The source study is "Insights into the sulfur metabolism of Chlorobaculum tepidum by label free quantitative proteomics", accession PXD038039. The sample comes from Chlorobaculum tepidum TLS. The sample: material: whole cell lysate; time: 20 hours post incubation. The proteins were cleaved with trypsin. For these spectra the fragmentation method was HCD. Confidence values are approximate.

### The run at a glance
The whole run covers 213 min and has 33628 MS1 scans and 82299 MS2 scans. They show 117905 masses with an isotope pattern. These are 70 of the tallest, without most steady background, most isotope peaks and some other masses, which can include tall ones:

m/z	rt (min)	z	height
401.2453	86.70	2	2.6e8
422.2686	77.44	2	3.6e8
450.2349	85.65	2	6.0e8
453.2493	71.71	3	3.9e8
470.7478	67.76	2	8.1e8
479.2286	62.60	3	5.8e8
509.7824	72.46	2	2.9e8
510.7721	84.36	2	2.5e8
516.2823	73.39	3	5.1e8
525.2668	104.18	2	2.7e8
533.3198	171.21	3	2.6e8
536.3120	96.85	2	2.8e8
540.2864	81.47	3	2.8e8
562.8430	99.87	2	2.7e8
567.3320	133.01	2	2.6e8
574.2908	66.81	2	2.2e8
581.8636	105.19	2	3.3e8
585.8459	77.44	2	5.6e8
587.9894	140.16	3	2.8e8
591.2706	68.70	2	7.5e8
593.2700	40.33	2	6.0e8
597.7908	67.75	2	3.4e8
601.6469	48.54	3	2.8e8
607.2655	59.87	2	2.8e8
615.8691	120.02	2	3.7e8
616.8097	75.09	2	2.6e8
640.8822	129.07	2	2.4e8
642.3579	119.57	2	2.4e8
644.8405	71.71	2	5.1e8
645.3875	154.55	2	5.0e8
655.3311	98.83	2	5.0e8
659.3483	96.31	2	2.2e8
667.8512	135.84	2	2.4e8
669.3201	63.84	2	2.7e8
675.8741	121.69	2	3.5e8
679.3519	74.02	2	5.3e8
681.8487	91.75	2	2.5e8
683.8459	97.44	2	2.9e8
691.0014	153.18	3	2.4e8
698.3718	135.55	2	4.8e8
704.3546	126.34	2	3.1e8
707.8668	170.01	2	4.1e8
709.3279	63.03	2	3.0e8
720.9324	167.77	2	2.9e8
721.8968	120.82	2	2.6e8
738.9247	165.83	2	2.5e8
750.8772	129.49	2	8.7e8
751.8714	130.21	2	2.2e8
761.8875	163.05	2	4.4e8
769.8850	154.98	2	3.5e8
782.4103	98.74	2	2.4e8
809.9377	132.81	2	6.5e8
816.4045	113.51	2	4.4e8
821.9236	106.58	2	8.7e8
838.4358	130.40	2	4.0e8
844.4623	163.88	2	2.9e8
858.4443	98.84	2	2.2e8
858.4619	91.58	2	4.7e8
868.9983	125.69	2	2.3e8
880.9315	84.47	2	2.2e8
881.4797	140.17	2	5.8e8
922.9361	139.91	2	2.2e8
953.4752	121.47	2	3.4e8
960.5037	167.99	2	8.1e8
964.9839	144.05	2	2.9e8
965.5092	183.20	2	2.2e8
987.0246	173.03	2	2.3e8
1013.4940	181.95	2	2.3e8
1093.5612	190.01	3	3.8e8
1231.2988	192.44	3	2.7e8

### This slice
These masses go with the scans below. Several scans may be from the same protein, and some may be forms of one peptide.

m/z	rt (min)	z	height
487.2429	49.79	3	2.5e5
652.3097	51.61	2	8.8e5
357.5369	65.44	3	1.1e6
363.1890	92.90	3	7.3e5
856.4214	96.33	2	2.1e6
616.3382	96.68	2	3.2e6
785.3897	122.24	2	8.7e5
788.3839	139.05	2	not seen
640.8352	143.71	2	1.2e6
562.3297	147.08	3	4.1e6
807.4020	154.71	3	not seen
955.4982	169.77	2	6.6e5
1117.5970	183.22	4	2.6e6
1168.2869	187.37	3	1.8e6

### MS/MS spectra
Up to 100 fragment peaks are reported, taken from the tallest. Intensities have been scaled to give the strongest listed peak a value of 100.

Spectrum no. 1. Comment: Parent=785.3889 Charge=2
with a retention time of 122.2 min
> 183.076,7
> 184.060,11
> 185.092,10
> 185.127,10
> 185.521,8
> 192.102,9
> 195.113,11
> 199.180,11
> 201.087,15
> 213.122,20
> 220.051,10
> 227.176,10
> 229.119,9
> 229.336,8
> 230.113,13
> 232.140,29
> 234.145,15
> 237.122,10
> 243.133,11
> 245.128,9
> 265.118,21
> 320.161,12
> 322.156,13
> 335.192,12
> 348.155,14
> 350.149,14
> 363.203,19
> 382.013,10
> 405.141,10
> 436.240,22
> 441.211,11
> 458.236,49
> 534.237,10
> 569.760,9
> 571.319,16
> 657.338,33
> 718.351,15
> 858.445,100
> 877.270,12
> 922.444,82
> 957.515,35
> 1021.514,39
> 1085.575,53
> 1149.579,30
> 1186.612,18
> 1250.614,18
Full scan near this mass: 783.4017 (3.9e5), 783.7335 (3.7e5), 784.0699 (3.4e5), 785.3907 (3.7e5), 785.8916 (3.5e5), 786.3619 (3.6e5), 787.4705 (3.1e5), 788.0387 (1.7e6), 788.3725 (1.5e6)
Top hit: GVYTGAVGFM[Oxidation]LPEGR
Estimated probability: 0.99
Protein: Para-aminobenzoate synthetase, putative (CT1712, Q8KBS1)
Assignments: internal TGA 230.113; y2 232.140; b3 320.161; y4-NH3 441.211; y4 458.236; y5 571.319; y6 718.351; y8-CH4SO 858.445; y8 922.444; y9-CH4SO 957.515; y9 1021.514; y11-CH4SO 1085.575; y11 1149.579; y12 1250.614

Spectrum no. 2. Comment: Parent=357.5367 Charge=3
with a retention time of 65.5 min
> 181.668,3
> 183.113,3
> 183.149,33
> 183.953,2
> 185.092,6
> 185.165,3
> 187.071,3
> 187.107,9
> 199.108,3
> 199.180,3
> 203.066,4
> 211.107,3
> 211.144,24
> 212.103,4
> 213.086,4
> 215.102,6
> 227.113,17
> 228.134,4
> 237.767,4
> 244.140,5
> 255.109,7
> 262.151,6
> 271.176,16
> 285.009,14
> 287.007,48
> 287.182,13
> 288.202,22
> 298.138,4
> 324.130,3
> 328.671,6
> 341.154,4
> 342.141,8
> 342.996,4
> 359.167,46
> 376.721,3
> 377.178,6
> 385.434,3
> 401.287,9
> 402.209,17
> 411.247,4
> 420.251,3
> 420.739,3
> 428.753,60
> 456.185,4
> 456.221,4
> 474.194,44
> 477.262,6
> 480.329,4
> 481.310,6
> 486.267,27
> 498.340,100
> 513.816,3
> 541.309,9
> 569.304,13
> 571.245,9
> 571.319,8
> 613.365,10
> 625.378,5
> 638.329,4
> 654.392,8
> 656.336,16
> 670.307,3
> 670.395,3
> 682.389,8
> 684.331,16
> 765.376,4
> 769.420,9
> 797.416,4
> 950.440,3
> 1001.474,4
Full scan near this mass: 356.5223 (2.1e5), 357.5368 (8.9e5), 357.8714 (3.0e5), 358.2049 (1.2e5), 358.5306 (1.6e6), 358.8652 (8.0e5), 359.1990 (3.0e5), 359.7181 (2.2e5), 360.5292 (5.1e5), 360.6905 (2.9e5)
Top hit: VDSRDPLLR
Estimated probability: 0.99
Protein: Para-aminobenzoate synthetase, putative (CT1712, Q8KBS1)
Assignments: a2 187.107; b2 215.102; y2-NH3 271.176; y2 288.202; internal DSR-H2O 341.154; internal DSR 359.167; y6-NH3++ 376.721; y3 401.287; y7++ 428.753; internal SRDP 456.221; internal DSRD 474.194; y8-H2O++ 477.262; y4-H2O 480.329; y4-NH3 481.310; y8++ 486.267; y4 498.340; y5 613.365

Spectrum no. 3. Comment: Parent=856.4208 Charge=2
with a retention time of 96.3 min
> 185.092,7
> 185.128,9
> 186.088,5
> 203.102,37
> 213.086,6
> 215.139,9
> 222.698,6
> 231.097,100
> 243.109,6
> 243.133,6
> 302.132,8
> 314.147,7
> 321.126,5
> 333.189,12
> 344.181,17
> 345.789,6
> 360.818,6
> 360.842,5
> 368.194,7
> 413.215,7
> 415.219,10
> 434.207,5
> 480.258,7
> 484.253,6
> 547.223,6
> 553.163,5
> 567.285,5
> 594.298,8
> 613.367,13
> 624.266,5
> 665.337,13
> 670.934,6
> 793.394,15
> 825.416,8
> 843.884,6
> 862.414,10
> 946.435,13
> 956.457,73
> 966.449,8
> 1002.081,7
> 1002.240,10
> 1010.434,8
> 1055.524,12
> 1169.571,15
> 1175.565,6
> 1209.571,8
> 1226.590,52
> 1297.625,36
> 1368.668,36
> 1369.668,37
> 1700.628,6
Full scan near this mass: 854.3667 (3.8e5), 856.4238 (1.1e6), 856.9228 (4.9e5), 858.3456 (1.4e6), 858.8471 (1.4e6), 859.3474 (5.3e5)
Top hit: TEIAAGNVYQANFTGR
Estimated probability: 0.99
Protein: Para-aminobenzoate synthetase, putative (CT1712, Q8KBS1)
Assignments: internal IA 185.128; internal AN 186.088; a2 203.102; b2-H2O 213.086; internal EI-CO 215.139; b2 231.097; internal AGN 243.109; internal EI 243.133; internal QAN 314.147; y3 333.189; b3 344.181; b4 415.219; y4 480.258; y5 594.298; y6 665.337; y7 793.394; y8 956.457; y9 1055.524; y10 1169.571; y11-NH3 1209.571; y11 1226.590; y12 1297.625; y13 1368.668; y13 isotope 1369.668

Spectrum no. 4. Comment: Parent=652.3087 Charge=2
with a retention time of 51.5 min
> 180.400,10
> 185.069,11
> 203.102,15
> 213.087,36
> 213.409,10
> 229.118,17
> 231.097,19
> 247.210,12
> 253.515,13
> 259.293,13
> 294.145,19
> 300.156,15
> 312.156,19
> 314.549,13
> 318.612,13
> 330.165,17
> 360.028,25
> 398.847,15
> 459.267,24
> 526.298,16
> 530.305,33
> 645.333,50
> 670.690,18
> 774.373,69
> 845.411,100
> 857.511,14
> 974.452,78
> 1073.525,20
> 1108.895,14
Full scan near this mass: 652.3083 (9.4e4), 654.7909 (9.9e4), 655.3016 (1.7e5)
Top hit: ETVEAEDAAAAAR
Estimated probability: 0.99
Protein: Para-aminobenzoate synthetase, putative (CT1712, Q8KBS1)
Assignments: a2 203.102; b2-H2O 213.087; internal VE 229.118; b2 231.097; internal VEA 300.156; b3-H2O 312.156; b3 330.165; y5 459.267; y6 530.305; y7 645.333; y8 774.373; y9 845.411; y10 974.452; y11 1073.525

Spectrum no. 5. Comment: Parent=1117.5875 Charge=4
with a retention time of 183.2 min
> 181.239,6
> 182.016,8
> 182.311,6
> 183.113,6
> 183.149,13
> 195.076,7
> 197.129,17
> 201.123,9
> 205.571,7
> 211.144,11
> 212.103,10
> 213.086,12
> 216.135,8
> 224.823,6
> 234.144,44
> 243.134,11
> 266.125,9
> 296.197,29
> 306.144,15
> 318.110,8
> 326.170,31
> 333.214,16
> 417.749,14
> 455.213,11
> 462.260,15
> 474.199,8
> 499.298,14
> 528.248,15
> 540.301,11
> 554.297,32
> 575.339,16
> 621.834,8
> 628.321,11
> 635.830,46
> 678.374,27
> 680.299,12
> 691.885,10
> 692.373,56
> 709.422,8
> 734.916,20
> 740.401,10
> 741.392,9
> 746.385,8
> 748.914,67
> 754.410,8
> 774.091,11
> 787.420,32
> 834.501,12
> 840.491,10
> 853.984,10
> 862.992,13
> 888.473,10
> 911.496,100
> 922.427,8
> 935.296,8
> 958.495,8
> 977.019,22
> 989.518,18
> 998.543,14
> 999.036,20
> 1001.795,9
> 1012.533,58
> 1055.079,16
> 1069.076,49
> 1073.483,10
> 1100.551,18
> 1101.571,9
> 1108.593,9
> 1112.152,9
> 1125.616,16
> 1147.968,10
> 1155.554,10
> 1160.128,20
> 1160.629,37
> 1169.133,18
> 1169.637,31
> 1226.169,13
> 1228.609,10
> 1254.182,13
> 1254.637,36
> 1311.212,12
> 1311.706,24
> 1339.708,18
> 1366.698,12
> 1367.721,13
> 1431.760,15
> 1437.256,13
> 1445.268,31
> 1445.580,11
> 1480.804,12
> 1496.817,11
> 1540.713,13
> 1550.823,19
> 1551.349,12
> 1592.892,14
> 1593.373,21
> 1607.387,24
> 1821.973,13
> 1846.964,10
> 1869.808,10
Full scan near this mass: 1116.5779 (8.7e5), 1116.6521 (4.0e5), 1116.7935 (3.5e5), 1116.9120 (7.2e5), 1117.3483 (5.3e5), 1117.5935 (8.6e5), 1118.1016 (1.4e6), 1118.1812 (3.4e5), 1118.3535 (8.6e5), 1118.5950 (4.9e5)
Top hit: no peptide assigned

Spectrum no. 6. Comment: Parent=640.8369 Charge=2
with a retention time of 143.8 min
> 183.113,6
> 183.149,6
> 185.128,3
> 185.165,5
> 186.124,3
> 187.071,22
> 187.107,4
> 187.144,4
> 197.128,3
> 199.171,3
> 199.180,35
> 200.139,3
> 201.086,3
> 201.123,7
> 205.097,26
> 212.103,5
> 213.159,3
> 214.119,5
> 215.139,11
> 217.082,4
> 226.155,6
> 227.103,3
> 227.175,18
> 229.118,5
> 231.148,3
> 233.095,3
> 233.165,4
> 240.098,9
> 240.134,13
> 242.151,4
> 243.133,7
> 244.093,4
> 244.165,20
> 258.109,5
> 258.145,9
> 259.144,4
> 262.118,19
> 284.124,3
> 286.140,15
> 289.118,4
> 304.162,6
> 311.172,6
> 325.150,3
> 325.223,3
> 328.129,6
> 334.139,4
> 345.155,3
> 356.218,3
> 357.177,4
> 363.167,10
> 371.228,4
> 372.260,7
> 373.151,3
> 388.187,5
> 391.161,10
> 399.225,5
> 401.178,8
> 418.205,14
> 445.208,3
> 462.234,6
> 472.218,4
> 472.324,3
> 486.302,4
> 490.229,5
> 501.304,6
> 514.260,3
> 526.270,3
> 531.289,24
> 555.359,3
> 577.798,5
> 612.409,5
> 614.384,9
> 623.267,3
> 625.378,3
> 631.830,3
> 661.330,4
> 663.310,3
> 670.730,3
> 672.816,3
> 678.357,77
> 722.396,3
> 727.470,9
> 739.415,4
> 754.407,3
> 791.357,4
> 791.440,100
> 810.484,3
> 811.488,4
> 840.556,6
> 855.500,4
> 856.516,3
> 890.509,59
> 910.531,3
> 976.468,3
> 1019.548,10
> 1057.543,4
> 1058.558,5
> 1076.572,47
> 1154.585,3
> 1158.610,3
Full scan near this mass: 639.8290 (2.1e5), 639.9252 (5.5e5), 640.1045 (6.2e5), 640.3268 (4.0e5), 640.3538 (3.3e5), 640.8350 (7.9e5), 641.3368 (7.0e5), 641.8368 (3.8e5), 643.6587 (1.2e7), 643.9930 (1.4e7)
Top hit: GFGEVLFLNER
Estimated probability: 0.99
Protein: Para-aminobenzoate synthetase, putative (CT1712, Q8KBS1)
Assignments: internal VL-CO 185.165; internal GE 187.071; internal EV-CO 201.123; b2 205.097; internal VL 213.159; internal EV 229.118; internal NE 244.093; b3 262.118; internal GEV 286.140; y2 304.162; internal FGE 334.139; internal LNE 357.177; a4 363.167; b4-H2O 373.151; b4 391.161; internal GEVL 399.225; y3-NH3 401.178; y3 418.205; a5 462.234; b5-H2O 472.218; b5 490.229; y4-NH3 514.260; y4 531.289; precursor-H2O++ 631.830; y5-NH3 661.330; y5 678.357; y6 791.440; y7 890.509; y8 1019.548; y9-H2O 1058.558; y9 1076.572
Further peaks fit a co-eluting peptide: LLEQEGYKPVNVDTMLLLEKPK (4+, m/z 640.10): b2 227.175; y2 244.165; b3 356.218; y3 372.260; y4 501.304; y5 614.384; y6 727.470; y7 840.556

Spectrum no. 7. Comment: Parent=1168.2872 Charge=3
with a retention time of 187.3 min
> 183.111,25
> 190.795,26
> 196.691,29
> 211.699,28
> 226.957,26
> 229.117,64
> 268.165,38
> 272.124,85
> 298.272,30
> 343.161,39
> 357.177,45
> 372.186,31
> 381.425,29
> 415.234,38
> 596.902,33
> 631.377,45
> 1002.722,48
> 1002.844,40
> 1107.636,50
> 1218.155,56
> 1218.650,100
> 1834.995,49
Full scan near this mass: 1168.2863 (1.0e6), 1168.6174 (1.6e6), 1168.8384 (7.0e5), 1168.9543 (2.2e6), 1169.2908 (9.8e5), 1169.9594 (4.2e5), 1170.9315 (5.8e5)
Top hit: GDVIDGAVEVIPGLFWGGDKEQLSYLINTGVIK
Estimated probability: 0.60
Protein: UPF0301 protein CT0663 (CT0663, Q8KEM4), if the peptide is right
Assignments: internal IPG 268.165; b3 272.124; internal DGAV 343.161; internal IDGA 357.177; internal NTGV 372.186; internal PGLF 415.234; y6 631.377; y10 1107.636; y22++ 1218.155; y22++ isotope 1218.650; y17 1834.995

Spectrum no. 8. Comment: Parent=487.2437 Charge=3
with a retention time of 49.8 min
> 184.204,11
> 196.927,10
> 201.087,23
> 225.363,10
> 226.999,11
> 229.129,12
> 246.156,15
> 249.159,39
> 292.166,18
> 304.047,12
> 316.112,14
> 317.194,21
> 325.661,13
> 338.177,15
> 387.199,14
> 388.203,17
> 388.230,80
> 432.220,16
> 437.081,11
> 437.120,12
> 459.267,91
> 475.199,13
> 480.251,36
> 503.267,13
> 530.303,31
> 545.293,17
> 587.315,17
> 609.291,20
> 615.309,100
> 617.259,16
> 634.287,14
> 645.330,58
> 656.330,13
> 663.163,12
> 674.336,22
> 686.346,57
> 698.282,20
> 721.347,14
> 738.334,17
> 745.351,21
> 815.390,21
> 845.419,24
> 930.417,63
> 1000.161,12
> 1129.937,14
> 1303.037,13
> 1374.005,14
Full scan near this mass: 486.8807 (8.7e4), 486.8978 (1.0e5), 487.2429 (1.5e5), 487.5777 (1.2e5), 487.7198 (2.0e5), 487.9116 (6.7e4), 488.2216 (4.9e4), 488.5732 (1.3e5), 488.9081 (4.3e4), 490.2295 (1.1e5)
Relative to scan 4, the neutral mass is about 156.11 Da heavier. Recurring here: scan 4's y5, y6, y7 and y9. Moved by the same mass: scan 4's b2 to 387.199 (b3 here).
Top hit: RETVEAEDAAAAAR
Estimated probability: 0.99
Protein: Para-aminobenzoate synthetase, putative (CT1712, Q8KBS1)
Assignments: internal EA 201.087; y2-NH3 229.129; y2 246.156; internal AED 316.112; y3 317.194; b3 387.199; y4 388.230; y5 459.267; y6 530.303; a5 587.315; b5 615.309; y7 645.330; b6 686.346; b7 815.390; y9 845.419; b8 930.417
Further peaks fit a co-eluting peptide: YKVGDSAEESM[Oxidation]VK (3+, m/z 486.90): b2 292.166; y4 480.251; y5 609.291; b7 721.347; y6 738.334

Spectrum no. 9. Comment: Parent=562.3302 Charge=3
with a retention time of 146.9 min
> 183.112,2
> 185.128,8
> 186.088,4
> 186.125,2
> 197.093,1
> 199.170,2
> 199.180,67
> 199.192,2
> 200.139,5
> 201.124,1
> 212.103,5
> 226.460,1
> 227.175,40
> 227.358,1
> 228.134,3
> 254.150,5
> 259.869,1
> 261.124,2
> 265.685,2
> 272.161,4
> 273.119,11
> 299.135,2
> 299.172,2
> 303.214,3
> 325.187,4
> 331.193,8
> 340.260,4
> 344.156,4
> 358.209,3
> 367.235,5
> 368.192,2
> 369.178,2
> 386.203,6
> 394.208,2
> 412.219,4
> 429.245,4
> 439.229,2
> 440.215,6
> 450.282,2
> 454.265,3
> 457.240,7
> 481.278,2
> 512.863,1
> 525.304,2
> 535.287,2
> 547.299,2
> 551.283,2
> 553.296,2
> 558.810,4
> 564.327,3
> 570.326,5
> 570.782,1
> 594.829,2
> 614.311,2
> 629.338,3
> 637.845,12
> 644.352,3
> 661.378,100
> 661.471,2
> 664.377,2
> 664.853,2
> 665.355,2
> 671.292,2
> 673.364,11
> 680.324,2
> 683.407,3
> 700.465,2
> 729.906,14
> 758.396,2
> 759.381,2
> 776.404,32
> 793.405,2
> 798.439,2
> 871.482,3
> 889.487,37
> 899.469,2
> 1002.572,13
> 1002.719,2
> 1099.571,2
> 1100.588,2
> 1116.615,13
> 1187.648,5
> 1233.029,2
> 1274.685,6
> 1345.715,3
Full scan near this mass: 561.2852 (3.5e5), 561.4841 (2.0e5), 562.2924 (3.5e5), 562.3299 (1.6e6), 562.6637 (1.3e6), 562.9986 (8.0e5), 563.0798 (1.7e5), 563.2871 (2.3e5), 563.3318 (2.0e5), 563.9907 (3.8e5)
Top hit: LLLASANLLDPNFKR
Estimated probability: 0.99
Protein: UPF0301 protein CT0663 (CT0663, Q8KEM4)
Assignments: internal LA 185.128; internal AN 186.088; a2 199.180; internal NL-CO 200.139; internal PN 212.103; b2 227.175; internal NL 228.134; internal LAS-H2O 254.150; internal LAS 272.161; internal SAN 273.119; internal ANL 299.172; y2 303.214; y5++ 331.193; b3 340.260; internal ASAN 344.156; internal SANL 386.203; internal LDPN 440.215; y3 450.282; y4-NH3 547.299; y9++ 558.810; y4 564.327; y11-NH3++ 629.338; y11++ 637.845; y5-NH3 644.352; y5 661.378; y12-NH3++ 664.853; y12-NH3++ isotope 665.355; y12++ 673.364; b7 683.407; y13++ 729.906; y6-H2O 758.396; y6-NH3 759.381; y6 776.404; y7-H2O 871.482; y7 889.487; y8 1002.572; y9 1116.615; y10 1187.648; y11 1274.685; y12 1345.715

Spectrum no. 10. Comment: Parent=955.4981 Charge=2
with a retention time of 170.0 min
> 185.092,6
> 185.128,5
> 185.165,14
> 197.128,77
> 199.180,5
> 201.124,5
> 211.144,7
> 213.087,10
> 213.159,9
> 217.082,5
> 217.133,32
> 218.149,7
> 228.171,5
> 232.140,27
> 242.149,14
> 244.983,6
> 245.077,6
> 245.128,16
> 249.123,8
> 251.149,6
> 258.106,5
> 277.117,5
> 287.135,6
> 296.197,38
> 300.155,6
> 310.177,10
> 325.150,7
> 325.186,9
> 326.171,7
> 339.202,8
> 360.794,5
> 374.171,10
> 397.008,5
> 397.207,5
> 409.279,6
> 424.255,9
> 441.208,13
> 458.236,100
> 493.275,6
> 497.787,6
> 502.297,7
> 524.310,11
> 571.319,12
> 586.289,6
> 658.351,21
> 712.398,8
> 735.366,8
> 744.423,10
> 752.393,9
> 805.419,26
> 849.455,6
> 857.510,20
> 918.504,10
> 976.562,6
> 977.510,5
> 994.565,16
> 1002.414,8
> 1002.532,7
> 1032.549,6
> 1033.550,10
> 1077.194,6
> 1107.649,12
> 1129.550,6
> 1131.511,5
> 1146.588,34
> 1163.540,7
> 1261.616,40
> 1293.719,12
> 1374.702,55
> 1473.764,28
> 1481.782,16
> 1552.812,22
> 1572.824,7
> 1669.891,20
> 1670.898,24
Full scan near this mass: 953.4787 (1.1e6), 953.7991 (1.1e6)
Against scan 1, the neutral mass is about 340.22 Da heavier. The peaks in common include scan 1's y2, y4 and y5.
Top hit: SLRGVYTGAVGFMLPEGR
Estimated probability: 0.55
Protein: Para-aminobenzoate synthetase, putative (CT1712, Q8KBS1), if the peptide is right
Assignments: b2 201.124; y2 232.140; y4-NH3 441.208; y4 458.236; y5 571.319

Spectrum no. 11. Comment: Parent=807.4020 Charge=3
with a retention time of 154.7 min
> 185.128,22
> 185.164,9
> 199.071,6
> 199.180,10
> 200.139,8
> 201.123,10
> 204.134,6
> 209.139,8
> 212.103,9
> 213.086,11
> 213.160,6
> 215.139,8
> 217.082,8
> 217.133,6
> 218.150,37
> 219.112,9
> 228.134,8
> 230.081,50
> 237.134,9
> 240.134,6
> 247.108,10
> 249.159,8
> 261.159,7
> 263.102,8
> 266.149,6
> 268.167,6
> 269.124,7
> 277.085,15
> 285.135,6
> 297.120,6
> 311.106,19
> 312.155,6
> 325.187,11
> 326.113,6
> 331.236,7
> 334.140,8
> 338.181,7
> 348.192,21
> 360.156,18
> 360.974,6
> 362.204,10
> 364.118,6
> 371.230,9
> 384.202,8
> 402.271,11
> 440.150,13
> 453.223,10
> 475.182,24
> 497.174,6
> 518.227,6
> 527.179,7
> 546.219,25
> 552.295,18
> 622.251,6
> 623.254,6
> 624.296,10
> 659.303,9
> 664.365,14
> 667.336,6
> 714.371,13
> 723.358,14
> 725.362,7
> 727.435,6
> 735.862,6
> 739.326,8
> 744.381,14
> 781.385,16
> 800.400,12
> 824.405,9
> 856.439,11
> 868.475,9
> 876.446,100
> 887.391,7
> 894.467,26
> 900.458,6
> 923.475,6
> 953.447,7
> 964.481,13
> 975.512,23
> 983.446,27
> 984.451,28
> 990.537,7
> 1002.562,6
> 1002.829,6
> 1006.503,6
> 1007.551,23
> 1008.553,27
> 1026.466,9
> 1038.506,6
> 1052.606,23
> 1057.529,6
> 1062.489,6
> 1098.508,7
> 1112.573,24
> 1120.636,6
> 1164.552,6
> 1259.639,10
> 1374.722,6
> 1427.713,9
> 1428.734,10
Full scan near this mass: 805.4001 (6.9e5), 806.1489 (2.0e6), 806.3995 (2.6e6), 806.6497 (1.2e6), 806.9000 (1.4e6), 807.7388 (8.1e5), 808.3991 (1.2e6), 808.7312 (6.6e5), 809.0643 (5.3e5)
Top hit: LTLSHDGGILITSEPFDFDASGK
Estimated probability: 0.99
Protein: Para-aminobenzoate synthetase, putative (CT1712, Q8KBS1)
Assignments: y2 204.134; b2 215.139; internal GGI 228.134; internal FDA 334.140; internal LSH 338.181; internal PFD 360.156; y4 362.204; internal PFDFD 622.251; y6 624.296; b6 667.336; y7 739.326; b8 781.385; b9 894.467; y9 983.446; y9 isotope 984.451; b10 1007.551; b10 isotope 1008.553; b11 1120.636

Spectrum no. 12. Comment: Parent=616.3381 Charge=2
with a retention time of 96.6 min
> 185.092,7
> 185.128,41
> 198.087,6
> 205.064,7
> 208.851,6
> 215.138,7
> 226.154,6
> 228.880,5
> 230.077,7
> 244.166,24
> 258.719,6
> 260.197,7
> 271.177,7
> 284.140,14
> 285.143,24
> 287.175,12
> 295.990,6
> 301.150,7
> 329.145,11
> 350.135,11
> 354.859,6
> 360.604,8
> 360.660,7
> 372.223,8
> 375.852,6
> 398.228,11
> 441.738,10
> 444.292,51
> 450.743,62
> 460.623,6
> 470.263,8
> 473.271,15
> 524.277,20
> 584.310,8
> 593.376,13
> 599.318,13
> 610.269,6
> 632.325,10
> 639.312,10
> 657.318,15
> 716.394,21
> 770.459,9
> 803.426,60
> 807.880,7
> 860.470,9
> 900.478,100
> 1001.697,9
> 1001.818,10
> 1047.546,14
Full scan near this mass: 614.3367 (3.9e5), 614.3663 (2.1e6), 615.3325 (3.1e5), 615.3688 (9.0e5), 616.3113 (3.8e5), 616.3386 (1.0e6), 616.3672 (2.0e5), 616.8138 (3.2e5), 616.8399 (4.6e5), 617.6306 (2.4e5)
Top hit: ALFPSGSVTGAPK
Estimated probability: 0.99
Protein: Para-aminobenzoate synthetase, putative (CT1712, Q8KBS1)
Assignments: internal PS 185.092; b2 185.128; y2-H2O 226.154; y2 244.166; internal PSGS 329.145; y4 372.223; y10-H2O++ 441.738; y10++ 450.743; y5 473.271; y11++ 524.277; y8 716.394; y9 803.426; y10 900.478; y11 1047.546

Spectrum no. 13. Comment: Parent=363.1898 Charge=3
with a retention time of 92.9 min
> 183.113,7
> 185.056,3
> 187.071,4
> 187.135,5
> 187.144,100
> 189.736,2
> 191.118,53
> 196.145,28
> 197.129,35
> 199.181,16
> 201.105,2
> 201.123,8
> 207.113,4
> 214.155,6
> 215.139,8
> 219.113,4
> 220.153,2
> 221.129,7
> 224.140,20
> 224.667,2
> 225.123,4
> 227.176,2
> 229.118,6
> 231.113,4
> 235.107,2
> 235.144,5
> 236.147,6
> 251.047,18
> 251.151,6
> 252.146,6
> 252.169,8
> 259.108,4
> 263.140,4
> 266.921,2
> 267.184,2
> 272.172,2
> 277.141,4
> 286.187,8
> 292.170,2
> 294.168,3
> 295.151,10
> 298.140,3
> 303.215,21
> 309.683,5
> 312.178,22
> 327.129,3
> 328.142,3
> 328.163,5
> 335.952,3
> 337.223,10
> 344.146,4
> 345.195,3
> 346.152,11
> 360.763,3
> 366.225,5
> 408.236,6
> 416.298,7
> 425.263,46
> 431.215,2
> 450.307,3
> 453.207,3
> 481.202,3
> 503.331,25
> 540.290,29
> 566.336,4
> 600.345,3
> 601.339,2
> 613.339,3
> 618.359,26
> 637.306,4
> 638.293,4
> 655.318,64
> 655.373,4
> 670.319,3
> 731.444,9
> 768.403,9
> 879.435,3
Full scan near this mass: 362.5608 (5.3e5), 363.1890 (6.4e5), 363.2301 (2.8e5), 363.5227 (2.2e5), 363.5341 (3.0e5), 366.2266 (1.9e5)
Top hit: AFTLDDLHR
Estimated probability: 0.99
Protein: Para-aminobenzoate synthetase, putative (CT1712, Q8KBS1)
Assignments: a2 191.118; b2-H2O 201.105; b2 219.113; a3 292.170; y2-H2O 294.168; y2-NH3 295.151; y2 312.178; y5++ 328.163; internal LDD 344.146; y3-NH3 408.236; y3 425.263; internal DDLH 481.202; y4 540.290; y5-H2O 637.306; y5-NH3 638.293; y5 655.318; y6 768.403
Further peaks fit a co-eluting peptide: QILLDSIKR (3+, m/z 362.56): y2 303.215; y3 416.298; y4 503.331; y5 618.359; y6 731.444

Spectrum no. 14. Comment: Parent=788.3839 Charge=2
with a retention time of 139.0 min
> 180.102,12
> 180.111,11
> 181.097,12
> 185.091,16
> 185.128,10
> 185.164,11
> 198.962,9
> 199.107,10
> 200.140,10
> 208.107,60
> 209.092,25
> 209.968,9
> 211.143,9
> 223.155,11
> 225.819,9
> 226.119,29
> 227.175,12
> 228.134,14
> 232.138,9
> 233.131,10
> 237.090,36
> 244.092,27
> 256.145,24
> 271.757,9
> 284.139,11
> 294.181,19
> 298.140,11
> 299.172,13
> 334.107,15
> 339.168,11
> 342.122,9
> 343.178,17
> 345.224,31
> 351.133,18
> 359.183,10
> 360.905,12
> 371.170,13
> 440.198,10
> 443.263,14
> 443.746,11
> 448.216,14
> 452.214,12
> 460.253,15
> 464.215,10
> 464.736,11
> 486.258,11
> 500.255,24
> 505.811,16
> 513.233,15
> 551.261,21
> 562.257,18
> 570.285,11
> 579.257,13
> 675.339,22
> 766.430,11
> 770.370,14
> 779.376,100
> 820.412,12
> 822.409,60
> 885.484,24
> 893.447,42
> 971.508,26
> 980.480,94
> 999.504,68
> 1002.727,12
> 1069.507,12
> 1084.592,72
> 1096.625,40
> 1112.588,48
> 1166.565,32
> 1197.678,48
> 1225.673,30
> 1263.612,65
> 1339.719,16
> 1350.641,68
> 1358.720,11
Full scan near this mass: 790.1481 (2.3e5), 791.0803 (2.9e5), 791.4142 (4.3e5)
Top hit: QPSPWSAFLNTGDR
Estimated probability: 0.99
Protein: Para-aminobenzoate synthetase, putative (CT1712, Q8KBS1)
Assignments: b2-H2O 208.107; b2-NH3 209.092; b2 226.119; internal SPW 371.170; y4 448.216; y5 562.257; b5-NH3 579.257; y6 675.339; precursor-H2O++ 779.376; y7 822.409; y8 893.447; y9 980.480; y10 1166.565; y11 1263.612; y12 1350.641

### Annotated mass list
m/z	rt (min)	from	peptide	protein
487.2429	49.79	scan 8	RETVEAEDAAAAAR	Para-aminobenzoate synthetase, putative (Q8KBS1)
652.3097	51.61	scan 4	ETVEAEDAAAAAR	Para-aminobenzoate synthetase, putative (Q8KBS1)
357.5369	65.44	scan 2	VDSRDPLLR	Para-aminobenzoate synthetase, putative (Q8KBS1)
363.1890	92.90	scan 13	AFTLDDLHR	Para-aminobenzoate synthetase, putative (Q8KBS1)
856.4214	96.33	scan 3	TEIAAGNVYQANFTGR	Para-aminobenzoate synthetase, putative (Q8KBS1)
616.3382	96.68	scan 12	ALFPSGSVTGAPK	Para-aminobenzoate synthetase, putative (Q8KBS1)
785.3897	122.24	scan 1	GVYTGAVGFM[Oxidation]LPEGR	Para-aminobenzoate synthetase, putative (Q8KBS1)
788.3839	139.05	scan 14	QPSPWSAFLNTGDR	Para-aminobenzoate synthetase, putative (Q8KBS1)
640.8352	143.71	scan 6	GFGEVLFLNER	Para-aminobenzoate synthetase, putative (Q8KBS1)
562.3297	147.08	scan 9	LLLASANLLDPNFKR	CT0663
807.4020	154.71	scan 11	LTLSHDGGILITSEPFDFDASGK	Para-aminobenzoate synthetase, putative (Q8KBS1)
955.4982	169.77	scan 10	SLRGVYTGAVGFMLPEGR (uncertain)	Para-aminobenzoate synthetase, putative (Q8KBS1), if the peptide is right
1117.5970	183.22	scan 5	no label	-
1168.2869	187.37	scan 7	GDVIDGAVEVIPGLFWGGDKEQLSYLINTGVIK (uncertain)	CT0663, if the peptide is right

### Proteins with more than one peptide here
- Scans 1, 2, 3, 4, 6, 8, 11, 12, 13 and 14: 10 peptides of Para-aminobenzoate synthetase, putative (CT1712, Q8KBS1). These scans cover residues 123-136, 161-176, 196-209, 319-331, 347-361, 479-501, 512-520, 540-550 and 598-606 of its 628 residues. Scan 10 may belong here too.